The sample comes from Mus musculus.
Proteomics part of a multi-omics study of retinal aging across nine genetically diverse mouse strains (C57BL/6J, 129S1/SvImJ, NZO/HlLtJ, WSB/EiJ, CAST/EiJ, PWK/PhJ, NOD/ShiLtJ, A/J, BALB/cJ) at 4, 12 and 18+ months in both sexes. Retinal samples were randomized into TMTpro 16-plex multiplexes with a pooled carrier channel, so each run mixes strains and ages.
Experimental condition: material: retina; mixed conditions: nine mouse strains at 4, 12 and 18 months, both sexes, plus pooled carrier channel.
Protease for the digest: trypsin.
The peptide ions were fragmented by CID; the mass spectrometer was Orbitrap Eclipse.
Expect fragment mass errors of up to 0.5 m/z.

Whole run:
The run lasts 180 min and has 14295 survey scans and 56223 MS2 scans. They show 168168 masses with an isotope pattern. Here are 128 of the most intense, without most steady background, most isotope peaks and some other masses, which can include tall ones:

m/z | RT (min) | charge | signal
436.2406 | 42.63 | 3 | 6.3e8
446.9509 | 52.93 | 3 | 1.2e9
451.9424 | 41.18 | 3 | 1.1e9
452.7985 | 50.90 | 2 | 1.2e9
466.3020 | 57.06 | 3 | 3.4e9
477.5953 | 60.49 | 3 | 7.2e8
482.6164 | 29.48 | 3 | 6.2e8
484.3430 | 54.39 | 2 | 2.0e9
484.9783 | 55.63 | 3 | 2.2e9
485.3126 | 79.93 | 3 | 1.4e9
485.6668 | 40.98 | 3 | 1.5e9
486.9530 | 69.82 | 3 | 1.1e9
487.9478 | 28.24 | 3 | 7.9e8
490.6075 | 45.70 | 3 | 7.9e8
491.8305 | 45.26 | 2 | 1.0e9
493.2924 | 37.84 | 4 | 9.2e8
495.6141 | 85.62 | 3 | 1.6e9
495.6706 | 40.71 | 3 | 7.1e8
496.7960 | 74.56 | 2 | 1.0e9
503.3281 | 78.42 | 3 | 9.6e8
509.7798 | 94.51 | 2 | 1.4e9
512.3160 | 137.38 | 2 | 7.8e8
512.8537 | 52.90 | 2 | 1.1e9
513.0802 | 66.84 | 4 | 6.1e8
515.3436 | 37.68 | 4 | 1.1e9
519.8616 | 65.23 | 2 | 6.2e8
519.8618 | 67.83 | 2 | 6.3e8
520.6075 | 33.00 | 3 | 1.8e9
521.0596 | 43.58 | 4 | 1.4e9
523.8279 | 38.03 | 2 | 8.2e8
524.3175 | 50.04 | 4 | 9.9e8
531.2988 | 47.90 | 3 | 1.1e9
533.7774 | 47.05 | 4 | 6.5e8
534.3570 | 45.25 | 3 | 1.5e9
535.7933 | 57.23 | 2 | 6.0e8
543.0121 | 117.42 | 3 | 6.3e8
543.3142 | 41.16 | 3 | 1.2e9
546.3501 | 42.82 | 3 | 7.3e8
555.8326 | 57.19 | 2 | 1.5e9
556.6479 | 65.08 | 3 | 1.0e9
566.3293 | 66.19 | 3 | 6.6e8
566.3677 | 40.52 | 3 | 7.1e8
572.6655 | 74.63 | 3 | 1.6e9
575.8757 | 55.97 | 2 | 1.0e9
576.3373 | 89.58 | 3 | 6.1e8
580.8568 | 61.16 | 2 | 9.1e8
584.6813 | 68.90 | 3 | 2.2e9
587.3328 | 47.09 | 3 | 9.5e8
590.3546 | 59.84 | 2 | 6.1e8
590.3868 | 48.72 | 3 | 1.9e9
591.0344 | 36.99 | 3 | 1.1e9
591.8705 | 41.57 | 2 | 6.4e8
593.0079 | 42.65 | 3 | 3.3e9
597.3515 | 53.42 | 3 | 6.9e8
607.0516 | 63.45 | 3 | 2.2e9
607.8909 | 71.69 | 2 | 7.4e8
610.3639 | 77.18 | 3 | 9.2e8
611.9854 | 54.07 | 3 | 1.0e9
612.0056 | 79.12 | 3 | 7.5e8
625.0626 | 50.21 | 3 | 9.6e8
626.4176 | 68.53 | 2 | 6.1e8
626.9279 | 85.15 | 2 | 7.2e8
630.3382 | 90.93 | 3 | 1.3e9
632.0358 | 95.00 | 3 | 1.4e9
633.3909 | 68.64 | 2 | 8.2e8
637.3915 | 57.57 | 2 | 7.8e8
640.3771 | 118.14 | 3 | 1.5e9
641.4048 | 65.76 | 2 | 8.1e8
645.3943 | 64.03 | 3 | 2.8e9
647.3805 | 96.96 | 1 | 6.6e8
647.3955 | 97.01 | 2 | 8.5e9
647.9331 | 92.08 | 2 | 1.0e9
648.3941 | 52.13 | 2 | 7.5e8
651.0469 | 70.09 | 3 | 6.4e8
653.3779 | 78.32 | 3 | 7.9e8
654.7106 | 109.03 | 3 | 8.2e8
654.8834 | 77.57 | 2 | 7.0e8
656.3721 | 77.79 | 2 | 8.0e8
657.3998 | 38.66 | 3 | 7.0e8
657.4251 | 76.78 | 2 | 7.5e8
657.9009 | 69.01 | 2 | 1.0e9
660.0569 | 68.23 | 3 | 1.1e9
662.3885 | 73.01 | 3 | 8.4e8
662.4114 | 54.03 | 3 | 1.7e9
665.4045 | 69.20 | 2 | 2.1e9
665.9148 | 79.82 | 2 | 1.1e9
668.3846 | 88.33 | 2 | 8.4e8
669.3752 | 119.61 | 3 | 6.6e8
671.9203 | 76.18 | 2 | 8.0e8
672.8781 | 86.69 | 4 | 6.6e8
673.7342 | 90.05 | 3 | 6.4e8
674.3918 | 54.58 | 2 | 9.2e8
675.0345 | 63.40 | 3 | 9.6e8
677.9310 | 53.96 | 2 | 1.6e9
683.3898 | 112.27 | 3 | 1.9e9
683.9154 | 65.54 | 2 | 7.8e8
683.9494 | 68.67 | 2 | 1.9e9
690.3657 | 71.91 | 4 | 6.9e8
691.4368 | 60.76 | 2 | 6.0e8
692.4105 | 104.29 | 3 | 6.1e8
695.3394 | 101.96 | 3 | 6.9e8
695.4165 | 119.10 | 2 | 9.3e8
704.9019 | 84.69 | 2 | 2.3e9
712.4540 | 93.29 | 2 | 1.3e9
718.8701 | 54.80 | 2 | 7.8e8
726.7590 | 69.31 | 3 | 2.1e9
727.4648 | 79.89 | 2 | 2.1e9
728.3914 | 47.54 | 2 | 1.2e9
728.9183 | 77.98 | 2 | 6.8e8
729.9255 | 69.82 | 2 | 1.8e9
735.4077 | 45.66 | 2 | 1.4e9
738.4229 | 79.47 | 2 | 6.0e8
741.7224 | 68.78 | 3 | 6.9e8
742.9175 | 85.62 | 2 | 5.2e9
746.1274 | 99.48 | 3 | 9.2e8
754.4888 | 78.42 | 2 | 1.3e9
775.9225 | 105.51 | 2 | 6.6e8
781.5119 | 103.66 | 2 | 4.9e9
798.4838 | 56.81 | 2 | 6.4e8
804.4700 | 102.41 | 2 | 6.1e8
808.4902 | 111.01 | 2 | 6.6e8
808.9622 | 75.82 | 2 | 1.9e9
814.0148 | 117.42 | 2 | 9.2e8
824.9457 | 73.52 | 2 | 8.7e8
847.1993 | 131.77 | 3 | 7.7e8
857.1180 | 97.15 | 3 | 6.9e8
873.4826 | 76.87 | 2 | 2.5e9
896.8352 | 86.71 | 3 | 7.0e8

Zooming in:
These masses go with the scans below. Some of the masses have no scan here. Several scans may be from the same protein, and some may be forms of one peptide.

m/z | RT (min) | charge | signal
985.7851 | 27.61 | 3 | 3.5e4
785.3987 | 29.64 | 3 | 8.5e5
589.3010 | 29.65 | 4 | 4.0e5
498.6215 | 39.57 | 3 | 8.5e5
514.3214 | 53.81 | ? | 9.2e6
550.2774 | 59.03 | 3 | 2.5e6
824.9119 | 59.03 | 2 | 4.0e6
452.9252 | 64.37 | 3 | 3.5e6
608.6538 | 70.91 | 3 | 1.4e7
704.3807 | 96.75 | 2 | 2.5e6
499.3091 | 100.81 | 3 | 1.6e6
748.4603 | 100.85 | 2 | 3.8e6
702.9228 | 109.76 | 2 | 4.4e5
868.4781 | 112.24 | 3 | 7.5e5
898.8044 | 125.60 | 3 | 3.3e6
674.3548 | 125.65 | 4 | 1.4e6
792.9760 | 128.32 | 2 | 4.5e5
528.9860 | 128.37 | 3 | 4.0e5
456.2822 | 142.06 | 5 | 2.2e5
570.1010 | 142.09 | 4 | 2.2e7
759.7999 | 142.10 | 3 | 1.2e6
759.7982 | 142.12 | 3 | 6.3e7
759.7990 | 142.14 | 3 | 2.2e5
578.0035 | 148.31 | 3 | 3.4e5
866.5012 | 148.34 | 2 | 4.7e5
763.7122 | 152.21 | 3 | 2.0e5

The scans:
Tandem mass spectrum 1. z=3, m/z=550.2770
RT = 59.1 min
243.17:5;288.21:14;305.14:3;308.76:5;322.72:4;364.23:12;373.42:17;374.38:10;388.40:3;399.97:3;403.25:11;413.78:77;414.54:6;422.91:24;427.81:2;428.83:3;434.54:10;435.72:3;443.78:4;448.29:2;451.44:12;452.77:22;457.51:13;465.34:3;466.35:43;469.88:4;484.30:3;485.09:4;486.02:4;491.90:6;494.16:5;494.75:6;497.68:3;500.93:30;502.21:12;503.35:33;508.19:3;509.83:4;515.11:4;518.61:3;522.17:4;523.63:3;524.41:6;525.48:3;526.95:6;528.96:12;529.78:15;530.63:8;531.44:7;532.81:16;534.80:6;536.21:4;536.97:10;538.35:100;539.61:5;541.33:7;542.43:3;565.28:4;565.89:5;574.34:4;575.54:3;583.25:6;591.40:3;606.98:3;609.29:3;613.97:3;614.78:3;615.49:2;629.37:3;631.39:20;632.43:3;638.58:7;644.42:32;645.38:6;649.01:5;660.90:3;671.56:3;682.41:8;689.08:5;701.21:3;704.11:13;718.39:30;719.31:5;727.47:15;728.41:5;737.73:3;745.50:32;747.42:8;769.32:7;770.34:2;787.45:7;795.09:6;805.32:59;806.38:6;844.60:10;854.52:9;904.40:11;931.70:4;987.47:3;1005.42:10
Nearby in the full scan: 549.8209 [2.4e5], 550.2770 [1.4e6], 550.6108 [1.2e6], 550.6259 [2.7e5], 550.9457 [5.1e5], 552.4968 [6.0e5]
Assignments: 243.17 -> y2, 373.42 -> b4²⁺, 403.25 -> y7²⁺, 422.91 -> b5²⁺, 452.77 -> y8²⁺, 457.51 -> b6-H2O²⁺, 466.35 -> b6²⁺, 500.93 -> b7-H2O²⁺, 502.21 -> y4, 503.35 -> a2 or y9²⁺, 631.39 -> y5, 632.43 -> y5 iso1, 644.42 -> b3, 645.38 -> b3 iso1, 704.11 -> b10²⁺, 718.39 -> y6, 719.31 -> y6 iso1, 727.47 -> b4-H2O, 728.41 -> b4-H2O iso1, 745.50 -> b4, 747.42 -> b11²⁺, 805.32 -> y7, 806.38 -> y7 iso1, 844.60 -> b5, 904.40 -> y8, 1005.42 -> y9
Top candidate: (tmtpro)-EPITVSSEQMSH
Conf.: 0.99
From: Carbonic anhydrase 2 (Ca2, P00920)

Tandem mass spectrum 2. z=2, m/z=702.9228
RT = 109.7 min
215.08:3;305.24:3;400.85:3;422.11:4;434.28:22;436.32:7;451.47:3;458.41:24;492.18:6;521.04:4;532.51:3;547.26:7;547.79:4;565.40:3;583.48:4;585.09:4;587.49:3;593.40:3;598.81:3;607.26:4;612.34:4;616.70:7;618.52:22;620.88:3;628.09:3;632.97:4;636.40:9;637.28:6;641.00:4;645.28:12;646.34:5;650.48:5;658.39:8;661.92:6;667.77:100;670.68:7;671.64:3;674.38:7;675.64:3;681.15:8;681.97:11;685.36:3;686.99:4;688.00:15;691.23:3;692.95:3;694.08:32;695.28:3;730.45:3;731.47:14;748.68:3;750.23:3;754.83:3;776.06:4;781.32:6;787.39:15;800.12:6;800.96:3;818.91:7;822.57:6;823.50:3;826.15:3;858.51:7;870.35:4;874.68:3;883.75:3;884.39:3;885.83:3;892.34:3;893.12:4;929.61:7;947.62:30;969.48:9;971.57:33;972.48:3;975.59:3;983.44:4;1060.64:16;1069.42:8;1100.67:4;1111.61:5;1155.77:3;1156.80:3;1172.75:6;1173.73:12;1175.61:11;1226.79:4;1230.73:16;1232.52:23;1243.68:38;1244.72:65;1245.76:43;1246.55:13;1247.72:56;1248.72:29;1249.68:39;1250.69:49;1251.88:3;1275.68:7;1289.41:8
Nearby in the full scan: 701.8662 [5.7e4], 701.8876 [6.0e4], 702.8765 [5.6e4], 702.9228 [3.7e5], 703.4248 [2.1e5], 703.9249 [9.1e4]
Assignments: 215.08 -> y2-NH3, 434.28 -> b1, 458.41 -> y4, 547.26 -> b2, 618.52 -> b3, 674.38 -> y6, 694.08 -> precursor-H2O²⁺, 731.47 -> b4, 787.39 -> y7, 858.51 -> y8, 929.61 -> b6-H2O, 947.62 -> b6, 971.57 -> y9, 972.48 -> y9 iso1, 1060.64 -> b7, 1155.77 -> b8-H2O, 1173.73 -> b8, 1230.73 -> b9
Top candidate: (tmtpro)-ELALSELLGR
Conf.: 0.99
From: Winged helix repair factor 1 (Whr1, Q9JHN8)

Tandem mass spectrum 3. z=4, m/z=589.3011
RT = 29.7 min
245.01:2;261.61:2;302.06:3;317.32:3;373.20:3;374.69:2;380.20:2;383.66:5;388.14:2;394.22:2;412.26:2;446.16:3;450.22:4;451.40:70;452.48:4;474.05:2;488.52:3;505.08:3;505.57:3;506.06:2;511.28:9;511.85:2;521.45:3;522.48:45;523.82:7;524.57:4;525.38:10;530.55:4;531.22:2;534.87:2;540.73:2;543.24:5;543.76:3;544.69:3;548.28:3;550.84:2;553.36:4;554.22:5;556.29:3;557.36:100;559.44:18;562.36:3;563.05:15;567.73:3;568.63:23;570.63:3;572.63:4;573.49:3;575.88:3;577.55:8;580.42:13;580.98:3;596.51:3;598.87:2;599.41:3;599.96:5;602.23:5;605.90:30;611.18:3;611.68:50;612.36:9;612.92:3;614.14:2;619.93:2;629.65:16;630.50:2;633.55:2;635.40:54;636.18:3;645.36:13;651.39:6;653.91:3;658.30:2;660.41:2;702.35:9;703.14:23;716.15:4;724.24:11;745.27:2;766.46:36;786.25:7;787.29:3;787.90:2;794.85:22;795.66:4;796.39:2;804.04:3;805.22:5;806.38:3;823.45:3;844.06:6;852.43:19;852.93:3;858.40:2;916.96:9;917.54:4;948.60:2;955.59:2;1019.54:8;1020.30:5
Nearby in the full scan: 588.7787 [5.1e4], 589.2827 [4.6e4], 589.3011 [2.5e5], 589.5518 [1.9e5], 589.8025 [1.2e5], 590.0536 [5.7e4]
Assignments: 451.40 -> y1, 452.48 -> y1 iso1, 522.48 -> y2, 559.44 -> b8²⁺, 635.40 -> a3, 645.36 -> b10²⁺ or b3-H2O, 651.39 -> y3, 702.35 -> b11²⁺, 766.46 -> y4, 794.85 -> b13²⁺, 823.45 -> y5, 852.43 -> b14²⁺, 916.96 -> b15²⁺
Top candidate: (tmtpro)-DSRPSQAAGDNQGDEAK(tmtpro)
Conf.: 0.99
From: Thyroid hormone receptor-associated protein 3 (Thrap3, Q569Z6)

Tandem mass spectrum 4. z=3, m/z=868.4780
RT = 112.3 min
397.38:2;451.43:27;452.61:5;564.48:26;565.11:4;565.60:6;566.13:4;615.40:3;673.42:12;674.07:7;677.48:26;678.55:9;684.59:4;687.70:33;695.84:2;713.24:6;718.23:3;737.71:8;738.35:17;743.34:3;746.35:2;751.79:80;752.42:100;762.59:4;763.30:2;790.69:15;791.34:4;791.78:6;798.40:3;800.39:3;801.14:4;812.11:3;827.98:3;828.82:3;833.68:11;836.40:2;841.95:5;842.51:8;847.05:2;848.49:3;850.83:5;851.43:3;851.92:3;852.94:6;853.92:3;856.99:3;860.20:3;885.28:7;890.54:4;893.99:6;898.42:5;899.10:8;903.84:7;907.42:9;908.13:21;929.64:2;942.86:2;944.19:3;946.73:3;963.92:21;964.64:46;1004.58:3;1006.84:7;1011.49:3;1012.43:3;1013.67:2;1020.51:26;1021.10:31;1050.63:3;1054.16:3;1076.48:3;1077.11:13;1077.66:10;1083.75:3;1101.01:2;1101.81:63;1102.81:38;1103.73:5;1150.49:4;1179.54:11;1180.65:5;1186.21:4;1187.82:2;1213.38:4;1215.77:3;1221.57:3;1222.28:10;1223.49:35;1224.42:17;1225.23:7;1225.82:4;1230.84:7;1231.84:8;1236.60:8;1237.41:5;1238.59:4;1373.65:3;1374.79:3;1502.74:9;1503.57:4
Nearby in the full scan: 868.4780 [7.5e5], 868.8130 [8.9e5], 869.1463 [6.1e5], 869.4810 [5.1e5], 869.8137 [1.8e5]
Assignments: 451.43 -> y1, 452.61 -> y1 iso1, 564.48 -> y2, 615.40 -> b2, 677.48 -> y3, 678.55 -> y3 iso1, 684.59 -> y9²⁺, 687.70 -> b8²⁺, 751.79 -> b9²⁺, 762.59 -> b3, 790.69 -> y4, 800.39 -> b10²⁺, 890.54 -> b4, 903.84 -> y5, 907.42 -> b12²⁺, 963.92 -> b13²⁺, 1020.51 -> b14²⁺, 1050.63 -> b5, 1101.81 -> y7, 1102.81 -> y7 iso1, 1179.54 -> b6, 1180.65 -> b6 iso1, 1230.84 -> y8, 1236.60 -> b7, 1237.41 -> b7 iso1, 1373.65 -> b8, 1374.79 -> b8 iso1, 1502.74 -> b9, 1503.57 -> b9 iso1
Top candidate: (tmtpro)-FYFQC(cam)EGHEPTLLLIK(tmtpro)
Conf.: 0.99
From: TBC1 domain family member 24 (Tbc1d24, Q3UUG6)

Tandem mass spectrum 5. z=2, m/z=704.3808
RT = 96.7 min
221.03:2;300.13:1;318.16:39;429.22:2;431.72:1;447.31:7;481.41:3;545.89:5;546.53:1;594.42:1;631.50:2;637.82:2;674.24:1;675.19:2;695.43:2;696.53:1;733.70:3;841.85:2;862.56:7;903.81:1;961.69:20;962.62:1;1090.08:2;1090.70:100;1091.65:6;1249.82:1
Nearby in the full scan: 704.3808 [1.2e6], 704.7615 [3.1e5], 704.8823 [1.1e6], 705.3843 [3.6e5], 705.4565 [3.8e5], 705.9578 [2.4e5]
Assignments: 221.03 -> y2, 318.16 -> y3, 447.31 -> y4, 675.19 -> y6, 695.43 -> precursor-H2O²⁺, 733.70 -> b4, 862.56 -> b5, 961.69 -> b6, 962.62 -> b6 iso1, 1090.70 -> b7, 1091.65 -> b7 iso1
Top candidate: (tmtpro)-TITLEVEPSD
Conf.: 0.99
From: Ubiquitin-ribosomal protein eS31 fusion protein (Rps27a, P62983) (or a close relative)

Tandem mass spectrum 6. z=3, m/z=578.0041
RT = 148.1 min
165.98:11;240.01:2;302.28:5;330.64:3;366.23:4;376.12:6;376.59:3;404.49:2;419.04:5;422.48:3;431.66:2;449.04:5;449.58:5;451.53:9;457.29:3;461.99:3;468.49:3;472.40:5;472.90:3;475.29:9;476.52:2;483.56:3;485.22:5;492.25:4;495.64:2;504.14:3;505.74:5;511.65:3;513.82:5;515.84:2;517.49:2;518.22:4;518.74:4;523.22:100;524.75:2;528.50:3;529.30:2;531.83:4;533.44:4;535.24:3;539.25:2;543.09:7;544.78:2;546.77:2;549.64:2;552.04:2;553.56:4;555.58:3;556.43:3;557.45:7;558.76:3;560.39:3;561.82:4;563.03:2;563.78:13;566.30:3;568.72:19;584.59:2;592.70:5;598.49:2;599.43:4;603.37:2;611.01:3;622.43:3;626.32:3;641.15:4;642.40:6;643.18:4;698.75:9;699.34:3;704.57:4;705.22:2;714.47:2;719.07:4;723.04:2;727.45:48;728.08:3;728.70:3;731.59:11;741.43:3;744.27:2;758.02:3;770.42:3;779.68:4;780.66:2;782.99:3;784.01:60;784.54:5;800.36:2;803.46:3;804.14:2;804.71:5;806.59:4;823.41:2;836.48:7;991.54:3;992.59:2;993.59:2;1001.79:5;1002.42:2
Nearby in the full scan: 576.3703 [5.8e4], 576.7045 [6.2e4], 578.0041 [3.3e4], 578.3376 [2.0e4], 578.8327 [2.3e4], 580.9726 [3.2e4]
Assignments: 165.98 -> y1, 475.29 -> b2, 603.37 -> b3, 698.75 -> b11²⁺, 727.45 -> b12²⁺, 731.59 -> b4, 784.01 -> b13²⁺
Top candidate: (tmtpro)-AVQQPDGLAVLGIF
Conf.: 0.85
Not ruled out: another sequence or form 0.15
From: Carbonic anhydrase 2 (Ca2, P00920)

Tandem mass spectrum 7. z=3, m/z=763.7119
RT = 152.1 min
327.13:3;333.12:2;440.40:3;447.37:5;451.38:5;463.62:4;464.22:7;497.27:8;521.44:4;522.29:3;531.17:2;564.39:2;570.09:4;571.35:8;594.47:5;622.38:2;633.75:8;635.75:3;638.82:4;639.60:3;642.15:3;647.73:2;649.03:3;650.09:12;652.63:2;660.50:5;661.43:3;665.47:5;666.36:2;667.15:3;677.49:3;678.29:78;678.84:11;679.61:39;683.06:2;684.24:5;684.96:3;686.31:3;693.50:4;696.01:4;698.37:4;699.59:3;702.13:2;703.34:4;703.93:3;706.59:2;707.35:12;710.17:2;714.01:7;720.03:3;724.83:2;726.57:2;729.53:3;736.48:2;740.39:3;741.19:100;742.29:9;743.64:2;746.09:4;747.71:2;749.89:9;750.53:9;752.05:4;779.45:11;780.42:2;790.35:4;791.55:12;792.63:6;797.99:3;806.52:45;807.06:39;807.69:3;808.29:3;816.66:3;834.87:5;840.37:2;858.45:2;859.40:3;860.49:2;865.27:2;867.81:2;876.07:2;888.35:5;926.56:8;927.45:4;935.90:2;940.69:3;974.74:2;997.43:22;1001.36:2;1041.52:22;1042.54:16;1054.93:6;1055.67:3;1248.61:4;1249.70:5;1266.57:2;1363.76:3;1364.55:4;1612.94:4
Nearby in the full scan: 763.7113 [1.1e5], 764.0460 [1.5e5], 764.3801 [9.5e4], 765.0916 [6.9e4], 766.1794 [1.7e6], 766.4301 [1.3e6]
Assignments: 447.37 -> b2, 594.47 -> b3, 650.09 -> b9²⁺, 665.47 -> b4, 666.36 -> b4 iso1, 678.29 -> y6, 741.19 -> b11-H2O²⁺, 749.89 -> b11²⁺, 779.45 -> b5, 780.42 -> b5 iso1, 791.55 -> y7, 792.63 -> y7 iso1, 806.52 -> b12²⁺, 926.56 -> b6, 927.45 -> b6 iso1, 997.43 -> b16²⁺, 1041.52 -> b7, 1042.54 -> b7 iso1, 1248.61 -> y11, 1363.76 -> y12
Top candidate: (tmtpro)-AAFANFDPC(cam)SLLPGNLDY
Conf.: 0.90
From: Carbonic anhydrase 2 (Ca2, P00920)

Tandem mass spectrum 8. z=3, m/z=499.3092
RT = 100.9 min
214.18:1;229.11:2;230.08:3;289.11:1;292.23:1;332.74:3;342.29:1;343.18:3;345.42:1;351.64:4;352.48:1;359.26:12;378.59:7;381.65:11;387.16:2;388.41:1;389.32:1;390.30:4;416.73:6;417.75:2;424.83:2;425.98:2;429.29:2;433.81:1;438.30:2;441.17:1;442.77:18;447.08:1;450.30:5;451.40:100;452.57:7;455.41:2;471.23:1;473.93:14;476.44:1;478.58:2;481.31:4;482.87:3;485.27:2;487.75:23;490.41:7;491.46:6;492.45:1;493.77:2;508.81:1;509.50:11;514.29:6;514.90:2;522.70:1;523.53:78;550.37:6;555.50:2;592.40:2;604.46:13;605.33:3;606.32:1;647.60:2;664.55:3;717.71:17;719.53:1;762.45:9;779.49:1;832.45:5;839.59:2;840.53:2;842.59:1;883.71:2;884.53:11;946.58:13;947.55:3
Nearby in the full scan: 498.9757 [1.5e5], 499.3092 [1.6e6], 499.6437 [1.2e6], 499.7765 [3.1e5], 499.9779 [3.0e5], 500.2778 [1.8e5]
Assignments: 332.74 -> y3²⁺, 359.26 -> b3²⁺, 381.65 -> y4-H2O²⁺ or y4-NH3²⁺, 390.30 -> y4²⁺, 451.40 -> y1, 452.57 -> y1 iso1, 473.93 -> b5²⁺, 523.53 -> b6²⁺, 550.37 -> y2, 604.46 -> b2, 605.33 -> b2 iso1, 664.55 -> y3, 717.71 -> b3, 762.45 -> y4-NH3, 832.45 -> b4, 946.58 -> b5, 947.55 -> b5 iso1
Top candidate: (tmtpro)-WLLDNVK(tmtpro)
Conf.: 0.99
From: Glycerol kinase (Gk, Q64516)

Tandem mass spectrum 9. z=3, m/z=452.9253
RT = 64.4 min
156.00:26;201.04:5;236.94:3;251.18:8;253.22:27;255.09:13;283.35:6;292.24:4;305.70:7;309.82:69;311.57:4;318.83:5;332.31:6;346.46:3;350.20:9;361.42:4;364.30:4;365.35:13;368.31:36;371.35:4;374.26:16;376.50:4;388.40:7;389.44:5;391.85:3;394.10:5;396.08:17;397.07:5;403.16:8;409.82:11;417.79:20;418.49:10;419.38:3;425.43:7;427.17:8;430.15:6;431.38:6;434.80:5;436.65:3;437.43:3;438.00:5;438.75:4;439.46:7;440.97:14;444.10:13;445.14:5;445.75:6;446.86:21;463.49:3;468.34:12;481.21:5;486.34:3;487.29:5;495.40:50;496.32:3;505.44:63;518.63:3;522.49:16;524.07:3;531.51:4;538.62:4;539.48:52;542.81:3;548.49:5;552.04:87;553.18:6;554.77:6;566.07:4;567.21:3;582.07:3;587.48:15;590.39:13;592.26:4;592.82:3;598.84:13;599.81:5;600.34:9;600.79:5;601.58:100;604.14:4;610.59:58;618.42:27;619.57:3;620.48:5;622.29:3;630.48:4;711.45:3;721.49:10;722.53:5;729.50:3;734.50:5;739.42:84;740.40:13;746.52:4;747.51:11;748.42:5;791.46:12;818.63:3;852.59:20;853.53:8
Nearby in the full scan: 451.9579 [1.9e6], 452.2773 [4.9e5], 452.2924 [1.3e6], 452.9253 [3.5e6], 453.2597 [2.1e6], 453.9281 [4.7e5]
Assignments: 156.00 -> y1, 253.22 -> y4²⁺, 255.09 -> y2, 309.82 -> y5²⁺, 350.20 -> y3-H2O, 365.35 -> y6-H2O²⁺, 368.31 -> y3, 374.26 -> y6²⁺, 409.82 -> y7²⁺, 417.79 -> b5-H2O²⁺, 468.34 -> b1, 495.40 -> b6²⁺, 505.44 -> y4, 539.48 -> b2, 552.04 -> b7²⁺, 601.58 -> b8²⁺, 610.59 -> b3, 618.42 -> y5, 619.57 -> y5 iso1, 721.49 -> b4-H2O, 722.53 -> b4-H2O iso1, 739.42 -> b4, 740.40 -> b4 iso1, 747.51 -> y6, 748.42 -> y6 iso1, 818.63 -> y7, 852.59 -> b5, 853.53 -> b5 iso1
Top candidate: (tmtpro)-YAAELHLVH
Conf.: 0.99
From: Carbonic anhydrase 2 (Ca2, P00920) (or a close relative)

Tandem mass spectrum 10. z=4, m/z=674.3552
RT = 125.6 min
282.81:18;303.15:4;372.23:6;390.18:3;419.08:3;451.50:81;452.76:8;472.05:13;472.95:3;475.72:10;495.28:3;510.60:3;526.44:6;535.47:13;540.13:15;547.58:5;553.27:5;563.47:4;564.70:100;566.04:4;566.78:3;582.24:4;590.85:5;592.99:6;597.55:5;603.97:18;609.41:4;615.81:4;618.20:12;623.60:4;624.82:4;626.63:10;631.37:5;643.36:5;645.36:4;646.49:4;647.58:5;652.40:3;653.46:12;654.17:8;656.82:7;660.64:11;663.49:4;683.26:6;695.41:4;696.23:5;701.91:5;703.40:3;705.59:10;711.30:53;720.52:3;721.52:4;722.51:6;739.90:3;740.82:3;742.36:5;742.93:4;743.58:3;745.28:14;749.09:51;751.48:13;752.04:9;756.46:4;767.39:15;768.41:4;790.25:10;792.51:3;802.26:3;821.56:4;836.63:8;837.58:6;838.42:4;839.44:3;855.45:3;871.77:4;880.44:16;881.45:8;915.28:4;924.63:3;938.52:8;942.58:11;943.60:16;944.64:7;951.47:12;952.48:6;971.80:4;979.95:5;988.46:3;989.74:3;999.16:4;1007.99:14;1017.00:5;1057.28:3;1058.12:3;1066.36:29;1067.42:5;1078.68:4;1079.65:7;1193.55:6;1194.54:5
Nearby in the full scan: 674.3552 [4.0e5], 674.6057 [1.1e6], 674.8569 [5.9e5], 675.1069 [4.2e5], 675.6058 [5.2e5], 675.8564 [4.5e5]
Assignments: 282.81 -> y2²⁺, 303.15 -> b2, 372.23 -> b3-H2O, 390.18 -> b3, 451.50 -> y1, 553.27 -> b4, 564.70 -> y2, 603.97 -> y9²⁺, 653.46 -> y10²⁺, 663.49 -> y3, 720.52 -> y4, 745.28 -> b13²⁺, 751.48 -> y12²⁺, 767.39 -> b6, 768.41 -> b6 iso1, 880.44 -> b7, 881.45 -> b7 iso1, 951.47 -> b8, 952.48 -> b8 iso1, 1066.36 -> b20²⁺, 1193.55 -> b10, 1194.54 -> b10 iso1
Top candidate: (ac)-MESYDVIANQPVVIDNGSGVIK(tmtpro)
Conf.: 0.99
From: Alpha-centractin (Actr1a, P61164)

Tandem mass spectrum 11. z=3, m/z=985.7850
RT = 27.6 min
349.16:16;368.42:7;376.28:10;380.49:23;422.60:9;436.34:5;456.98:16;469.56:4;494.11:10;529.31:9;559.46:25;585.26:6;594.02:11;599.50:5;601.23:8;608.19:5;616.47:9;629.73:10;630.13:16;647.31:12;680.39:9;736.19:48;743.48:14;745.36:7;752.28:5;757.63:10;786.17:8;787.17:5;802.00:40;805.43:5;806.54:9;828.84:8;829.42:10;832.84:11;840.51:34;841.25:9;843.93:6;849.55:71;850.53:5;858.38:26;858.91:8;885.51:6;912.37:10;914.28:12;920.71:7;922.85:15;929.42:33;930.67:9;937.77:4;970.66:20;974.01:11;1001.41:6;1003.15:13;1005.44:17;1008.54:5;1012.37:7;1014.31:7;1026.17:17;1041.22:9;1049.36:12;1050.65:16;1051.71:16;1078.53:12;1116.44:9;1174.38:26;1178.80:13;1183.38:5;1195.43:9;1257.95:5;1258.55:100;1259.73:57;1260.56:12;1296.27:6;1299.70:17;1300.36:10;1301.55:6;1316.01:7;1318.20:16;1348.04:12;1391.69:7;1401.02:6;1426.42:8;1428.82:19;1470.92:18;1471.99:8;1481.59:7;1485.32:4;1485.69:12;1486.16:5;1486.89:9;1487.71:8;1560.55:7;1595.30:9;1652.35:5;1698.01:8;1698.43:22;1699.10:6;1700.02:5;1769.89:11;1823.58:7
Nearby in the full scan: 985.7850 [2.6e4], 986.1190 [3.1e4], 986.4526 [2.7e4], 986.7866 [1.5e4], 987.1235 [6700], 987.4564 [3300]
Assignments: 349.16 -> y3, 376.28 -> b1, 436.34 -> y4, 629.73 -> b11²⁺, 647.31 -> y7, 736.19 -> b13²⁺, 743.48 -> y17²⁺, 828.84 -> b15²⁺, 840.51 -> y19-H2O²⁺, 849.55 -> y19²⁺, 858.38 -> y10, 912.37 -> y11-NH3 or b7-H2O, 914.28 -> b17²⁺, 929.42 -> y11, 1049.36 -> b20²⁺, 1116.44 -> b9, 1178.80 -> y27²⁺, 1183.38 -> b24²⁺, 1258.55 -> b11, 1259.73 -> b11 iso1, 1299.70 -> y15, 1348.04 -> b28²⁺, 1485.69 -> y17
Top candidate: (tmtpro)-ASHGEGSGEAAPDGEGNQAAGGPGPGSSSR
Conf.: 0.99
From: Flt3-interacting zinc finger protein 1 (Fiz1, Q9WTJ4)

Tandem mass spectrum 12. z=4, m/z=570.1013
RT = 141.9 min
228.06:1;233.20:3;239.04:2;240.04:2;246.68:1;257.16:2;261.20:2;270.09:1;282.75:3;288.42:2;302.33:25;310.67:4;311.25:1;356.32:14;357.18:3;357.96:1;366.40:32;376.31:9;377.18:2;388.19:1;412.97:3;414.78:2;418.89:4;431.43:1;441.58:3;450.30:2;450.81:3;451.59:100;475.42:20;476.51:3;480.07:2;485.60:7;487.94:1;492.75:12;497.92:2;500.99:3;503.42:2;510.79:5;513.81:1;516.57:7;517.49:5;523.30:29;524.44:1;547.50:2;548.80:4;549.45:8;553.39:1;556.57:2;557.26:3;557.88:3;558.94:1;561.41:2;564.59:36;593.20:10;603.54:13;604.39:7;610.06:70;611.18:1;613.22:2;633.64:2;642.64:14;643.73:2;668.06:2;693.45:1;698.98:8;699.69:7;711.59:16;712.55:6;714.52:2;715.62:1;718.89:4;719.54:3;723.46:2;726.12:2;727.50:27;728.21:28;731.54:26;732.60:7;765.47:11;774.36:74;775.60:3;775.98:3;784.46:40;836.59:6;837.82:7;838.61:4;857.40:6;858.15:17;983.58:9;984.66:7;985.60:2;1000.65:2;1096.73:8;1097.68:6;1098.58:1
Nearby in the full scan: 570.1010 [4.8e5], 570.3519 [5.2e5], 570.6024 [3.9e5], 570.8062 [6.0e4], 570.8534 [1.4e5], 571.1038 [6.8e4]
Compared with scan 6, the neutral mass is about 545.39 Da heavier. The peaks in common include scan 6's b2, b3, b4, b11²⁺, b12²⁺ and b13²⁺. Shifted by that mass: that scan's y1 to 711.59 (y3 here).
Assignments: 302.33 -> b3²⁺, 356.32 -> y3²⁺, 366.40 -> b4²⁺, 376.31 -> b1, 377.18 -> b1 iso1, 412.97 -> y4²⁺, 451.59 -> y1, 475.42 -> b2, 476.51 -> b2 iso1, 564.59 -> y2, 593.20 -> b9²⁺, 603.54 -> b3, 604.39 -> b3 iso1, 642.64 -> b10²⁺, 668.06 -> y10²⁺, 698.98 -> b11²⁺, 711.59 -> y3, 712.55 -> y3 iso1, 727.50 -> b12²⁺, 731.54 -> b4, 732.60 -> b4 iso1, 774.36 -> y12²⁺, 784.46 -> b13²⁺, 983.58 -> b7-NH3, 1096.73 -> b8-NH3, 1097.68 -> b8-NH3 iso1
Top candidate: (tmtpro)-AVQQPDGLAVLGIFLK(tmtpro)
Conf.: 0.99
From: Carbonic anhydrase 2 (Ca2, P00920)

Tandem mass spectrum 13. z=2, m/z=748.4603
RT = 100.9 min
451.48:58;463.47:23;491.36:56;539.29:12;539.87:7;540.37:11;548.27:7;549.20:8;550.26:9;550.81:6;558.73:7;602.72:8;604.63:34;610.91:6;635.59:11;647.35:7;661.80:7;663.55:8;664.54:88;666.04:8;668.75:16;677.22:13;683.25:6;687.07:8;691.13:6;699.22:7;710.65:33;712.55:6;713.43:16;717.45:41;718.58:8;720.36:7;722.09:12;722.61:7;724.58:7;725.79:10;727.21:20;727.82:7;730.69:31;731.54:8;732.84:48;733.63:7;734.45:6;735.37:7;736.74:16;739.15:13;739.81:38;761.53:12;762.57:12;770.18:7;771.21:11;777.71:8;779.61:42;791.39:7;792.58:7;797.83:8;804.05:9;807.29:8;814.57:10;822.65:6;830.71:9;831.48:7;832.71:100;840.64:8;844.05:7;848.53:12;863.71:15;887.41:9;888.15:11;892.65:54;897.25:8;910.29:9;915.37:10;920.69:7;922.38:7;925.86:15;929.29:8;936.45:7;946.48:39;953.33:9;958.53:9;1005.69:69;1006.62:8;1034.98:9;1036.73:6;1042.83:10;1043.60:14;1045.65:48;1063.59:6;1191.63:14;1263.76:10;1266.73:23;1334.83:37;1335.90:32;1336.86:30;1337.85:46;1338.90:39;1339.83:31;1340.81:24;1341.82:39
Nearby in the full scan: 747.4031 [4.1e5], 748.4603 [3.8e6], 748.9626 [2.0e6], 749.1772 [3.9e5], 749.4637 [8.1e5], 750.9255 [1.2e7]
The same neutral mass as scan 8, in a different charge state and at about the same time. The peaks in common include that scan's b2, b3, b4, b5, y1, y2 and y3.
Assignments: 451.48 -> y1, 463.47 -> a1, 491.36 -> b1, 550.26 -> y2, 604.63 -> b2, 664.54 -> y3, 717.45 -> b3, 718.58 -> b3 iso1, 739.81 -> precursor-H2O²⁺, 761.53 -> y4-H2O, 779.61 -> y4, 814.57 -> b4-H2O, 832.71 -> b4, 892.65 -> y5, 946.48 -> b5, 1005.69 -> y6, 1006.62 -> y6 iso1, 1045.65 -> b6
Top candidate: (tmtpro)-WLLDNVK(tmtpro)
Conf.: 0.99
From: Glycerol kinase (Gk, Q64516)

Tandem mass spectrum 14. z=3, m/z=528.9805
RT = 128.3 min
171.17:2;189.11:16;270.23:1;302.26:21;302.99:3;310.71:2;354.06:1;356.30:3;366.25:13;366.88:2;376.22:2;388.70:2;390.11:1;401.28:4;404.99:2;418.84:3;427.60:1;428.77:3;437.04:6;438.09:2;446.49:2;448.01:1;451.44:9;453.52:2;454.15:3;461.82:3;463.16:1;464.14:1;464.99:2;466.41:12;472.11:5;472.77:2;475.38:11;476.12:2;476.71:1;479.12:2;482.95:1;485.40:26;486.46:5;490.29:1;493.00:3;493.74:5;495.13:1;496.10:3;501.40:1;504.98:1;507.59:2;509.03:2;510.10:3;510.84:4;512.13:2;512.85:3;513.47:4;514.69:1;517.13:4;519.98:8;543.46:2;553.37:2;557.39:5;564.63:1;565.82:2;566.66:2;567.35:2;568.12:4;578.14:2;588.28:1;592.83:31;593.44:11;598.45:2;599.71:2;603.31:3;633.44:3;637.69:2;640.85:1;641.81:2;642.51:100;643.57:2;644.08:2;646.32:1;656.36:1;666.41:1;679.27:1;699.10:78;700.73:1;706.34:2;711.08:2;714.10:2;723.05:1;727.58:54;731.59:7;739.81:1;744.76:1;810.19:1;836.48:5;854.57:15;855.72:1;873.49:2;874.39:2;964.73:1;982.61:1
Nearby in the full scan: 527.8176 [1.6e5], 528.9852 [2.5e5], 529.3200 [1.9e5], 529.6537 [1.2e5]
Relative to scan 6, the neutral mass is about 147.07 Da lighter. Shared peaks include that scan's b2, b4, b11²⁺ and b12²⁺.
Assignments: 171.17 -> y2-H2O, 189.11 -> y2, 302.26 -> y3, 366.25 -> b4²⁺, 401.28 -> y4, 475.38 -> b2, 557.39 -> b8²⁺, 592.83 -> b9²⁺, 633.44 -> b10-H2O²⁺, 642.51 -> y7 or b10²⁺, 699.10 -> b11²⁺, 727.58 -> b12²⁺, 731.59 -> b4, 854.57 -> y9, 855.72 -> y9 iso1
Top candidate: (tmtpro)-AVQQPDGLAVLGI
Conf.: 0.99
From: Carbonic anhydrase 2 (Ca2, P00920)

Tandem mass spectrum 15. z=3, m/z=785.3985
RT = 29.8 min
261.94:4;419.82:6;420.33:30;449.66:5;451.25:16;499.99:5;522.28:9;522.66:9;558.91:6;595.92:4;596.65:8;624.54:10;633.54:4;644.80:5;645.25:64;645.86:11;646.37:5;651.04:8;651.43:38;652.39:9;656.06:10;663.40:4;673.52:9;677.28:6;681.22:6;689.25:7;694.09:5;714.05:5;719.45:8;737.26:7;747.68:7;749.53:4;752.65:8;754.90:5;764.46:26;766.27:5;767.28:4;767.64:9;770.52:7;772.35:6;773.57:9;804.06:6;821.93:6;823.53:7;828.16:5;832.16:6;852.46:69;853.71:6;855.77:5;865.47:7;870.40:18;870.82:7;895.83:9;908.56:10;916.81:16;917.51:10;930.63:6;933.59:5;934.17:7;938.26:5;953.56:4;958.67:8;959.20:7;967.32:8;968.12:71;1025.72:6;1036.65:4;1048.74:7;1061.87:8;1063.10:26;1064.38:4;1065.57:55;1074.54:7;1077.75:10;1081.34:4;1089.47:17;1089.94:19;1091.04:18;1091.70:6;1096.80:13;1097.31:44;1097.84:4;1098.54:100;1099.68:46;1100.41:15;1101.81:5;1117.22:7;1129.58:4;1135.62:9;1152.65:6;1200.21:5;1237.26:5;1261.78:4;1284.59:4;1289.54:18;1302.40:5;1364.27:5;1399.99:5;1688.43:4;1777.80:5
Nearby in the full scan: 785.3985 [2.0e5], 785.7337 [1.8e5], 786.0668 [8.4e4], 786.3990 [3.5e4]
Same neutral mass as scan 3, at another charge and at about the same time. Recurring here: scan 3's b14²⁺, b15²⁺, y1, y2, y3 and y5.
Assignments: 420.33 -> b1, 451.25 -> y1, 522.66 -> y2, 645.25 -> b10²⁺, 651.43 -> y3, 652.39 -> y3 iso1, 663.40 -> b3, 823.53 -> y5, 852.46 -> b14²⁺, 916.81 -> b15²⁺, 933.59 -> y6-H2O, 968.12 -> y16²⁺, 1065.57 -> y7, 1289.54 -> b10
Top candidate: (tmtpro)-DSRPSQAAGDNQGDEAK(tmtpro)
Conf.: 0.99
From: Thyroid hormone receptor-associated protein 3 (Thrap3, Q569Z6)

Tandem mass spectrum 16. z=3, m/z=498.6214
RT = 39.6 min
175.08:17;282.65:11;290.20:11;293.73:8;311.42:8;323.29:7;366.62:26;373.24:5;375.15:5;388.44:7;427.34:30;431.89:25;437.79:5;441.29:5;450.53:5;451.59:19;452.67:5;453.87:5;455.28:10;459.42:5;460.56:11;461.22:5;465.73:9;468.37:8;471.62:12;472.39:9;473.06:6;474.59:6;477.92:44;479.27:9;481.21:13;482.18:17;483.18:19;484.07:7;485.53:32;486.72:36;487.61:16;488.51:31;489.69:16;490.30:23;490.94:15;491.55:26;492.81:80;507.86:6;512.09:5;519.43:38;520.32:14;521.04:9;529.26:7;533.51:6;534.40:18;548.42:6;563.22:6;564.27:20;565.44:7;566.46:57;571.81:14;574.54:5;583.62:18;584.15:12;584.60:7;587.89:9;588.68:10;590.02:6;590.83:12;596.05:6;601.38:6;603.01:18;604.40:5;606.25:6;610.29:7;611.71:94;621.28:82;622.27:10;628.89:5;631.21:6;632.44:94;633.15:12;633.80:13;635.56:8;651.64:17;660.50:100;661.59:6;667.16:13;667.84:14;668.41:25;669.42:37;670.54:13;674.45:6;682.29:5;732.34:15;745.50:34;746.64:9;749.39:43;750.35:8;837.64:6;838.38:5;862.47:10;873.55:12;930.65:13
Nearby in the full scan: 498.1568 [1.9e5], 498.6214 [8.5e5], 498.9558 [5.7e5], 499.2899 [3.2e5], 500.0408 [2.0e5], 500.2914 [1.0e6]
Assignments: 175.08 -> y1, 290.20 -> y2, 311.42 -> y5²⁺, 375.15 -> y6²⁺, 427.34 -> y3, 431.89 -> y7²⁺, 465.73 -> b6²⁺, 488.51 -> y8²⁺, 492.81 -> precursor-H2O³⁺, 519.43 -> b2, 520.32 -> b2 iso1, 534.40 -> b7²⁺, 564.27 -> y4, 565.44 -> y4 iso1, 603.01 -> b8²⁺, 604.40 -> a3, 621.28 -> y5, 622.27 -> y5 iso1, 632.44 -> b3, 660.50 -> b9²⁺, 732.34 -> y6-NH3, 745.50 -> b4, 746.64 -> b4 iso1, 749.39 -> y6, 750.35 -> y6 iso1, 862.47 -> y7, 873.55 -> b5, 930.65 -> b6
Top candidate: (tmtpro)-TLLLQGHHDR
Conf.: 0.99
From: WD repeat and FYVE domain-containing protein 1 (Wdfy1, E9Q4P1)

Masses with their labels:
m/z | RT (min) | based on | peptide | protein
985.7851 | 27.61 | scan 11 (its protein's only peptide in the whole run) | (tmtpro)-ASHGEGSGEAAPDGEGNQAAGGPGPGSSSR | Fiz1 (rests on one peptide)
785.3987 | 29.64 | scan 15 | (tmtpro)-DSRPSQAAGDNQGDEAK(tmtpro) | Thrap3
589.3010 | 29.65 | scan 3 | (tmtpro)-DSRPSQAAGDNQGDEAK(tmtpro) | Thrap3
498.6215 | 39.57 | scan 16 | (tmtpro)-TLLLQGHHDR | Wdfy1
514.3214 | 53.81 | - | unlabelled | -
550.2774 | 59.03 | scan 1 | (tmtpro)-EPITVSSEQMSH | Ca2
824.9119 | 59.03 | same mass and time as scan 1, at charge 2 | (tmtpro)-EPITVSSEQMSH | Ca2
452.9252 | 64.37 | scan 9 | (tmtpro)-YAAELHLVH | Ca2 (or a close relative)
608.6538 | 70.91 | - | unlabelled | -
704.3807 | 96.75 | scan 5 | (tmtpro)-TITLEVEPSD | Rps27a (or a close relative)
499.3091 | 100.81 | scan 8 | (tmtpro)-WLLDNVK(tmtpro) | Gk
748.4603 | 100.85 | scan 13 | (tmtpro)-WLLDNVK(tmtpro) | Gk
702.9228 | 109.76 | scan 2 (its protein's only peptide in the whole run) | (tmtpro)-ELALSELLGR | Whr1 (rests on one peptide)
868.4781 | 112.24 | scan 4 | (tmtpro)-FYFQC(cam)EGHEPTLLLIK(tmtpro) | Tbc1d24
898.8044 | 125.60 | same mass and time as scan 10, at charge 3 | (ac)-MESYDVIANQPVVIDNGSGVIK(tmtpro) | Actr1a
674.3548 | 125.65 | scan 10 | (ac)-MESYDVIANQPVVIDNGSGVIK(tmtpro) | Actr1a
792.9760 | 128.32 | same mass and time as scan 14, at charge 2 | (tmtpro)-AVQQPDGLAVLGI | Ca2
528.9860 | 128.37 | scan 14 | (tmtpro)-AVQQPDGLAVLGI | Ca2
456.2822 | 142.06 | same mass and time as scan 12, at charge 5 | (tmtpro)-AVQQPDGLAVLGIFLK(tmtpro) | Ca2
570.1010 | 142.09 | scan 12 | (tmtpro)-AVQQPDGLAVLGIFLK(tmtpro) | Ca2
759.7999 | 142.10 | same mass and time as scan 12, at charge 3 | (tmtpro)-AVQQPDGLAVLGIFLK(tmtpro) | Ca2
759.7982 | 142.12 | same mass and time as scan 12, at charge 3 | (tmtpro)-AVQQPDGLAVLGIFLK(tmtpro) | Ca2
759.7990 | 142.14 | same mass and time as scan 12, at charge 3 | (tmtpro)-AVQQPDGLAVLGIFLK(tmtpro) | Ca2
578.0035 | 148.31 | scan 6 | (tmtpro)-AVQQPDGLAVLGIF | Ca2
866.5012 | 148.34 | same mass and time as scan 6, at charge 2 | (tmtpro)-AVQQPDGLAVLGIF | Ca2
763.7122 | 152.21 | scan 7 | (tmtpro)-AAFANFDPC(cam)SLLPGNLDY | Ca2

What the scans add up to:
- Scans 1, 6, 7, 9, 12 and 14: 6 peptides of Carbonic anhydrase 2 (Ca2, P00920). These scans cover residues 114-122, 133-148, 173-190 and 213-224 of its 260 residues. 1 of the peptides could also come from a close relative.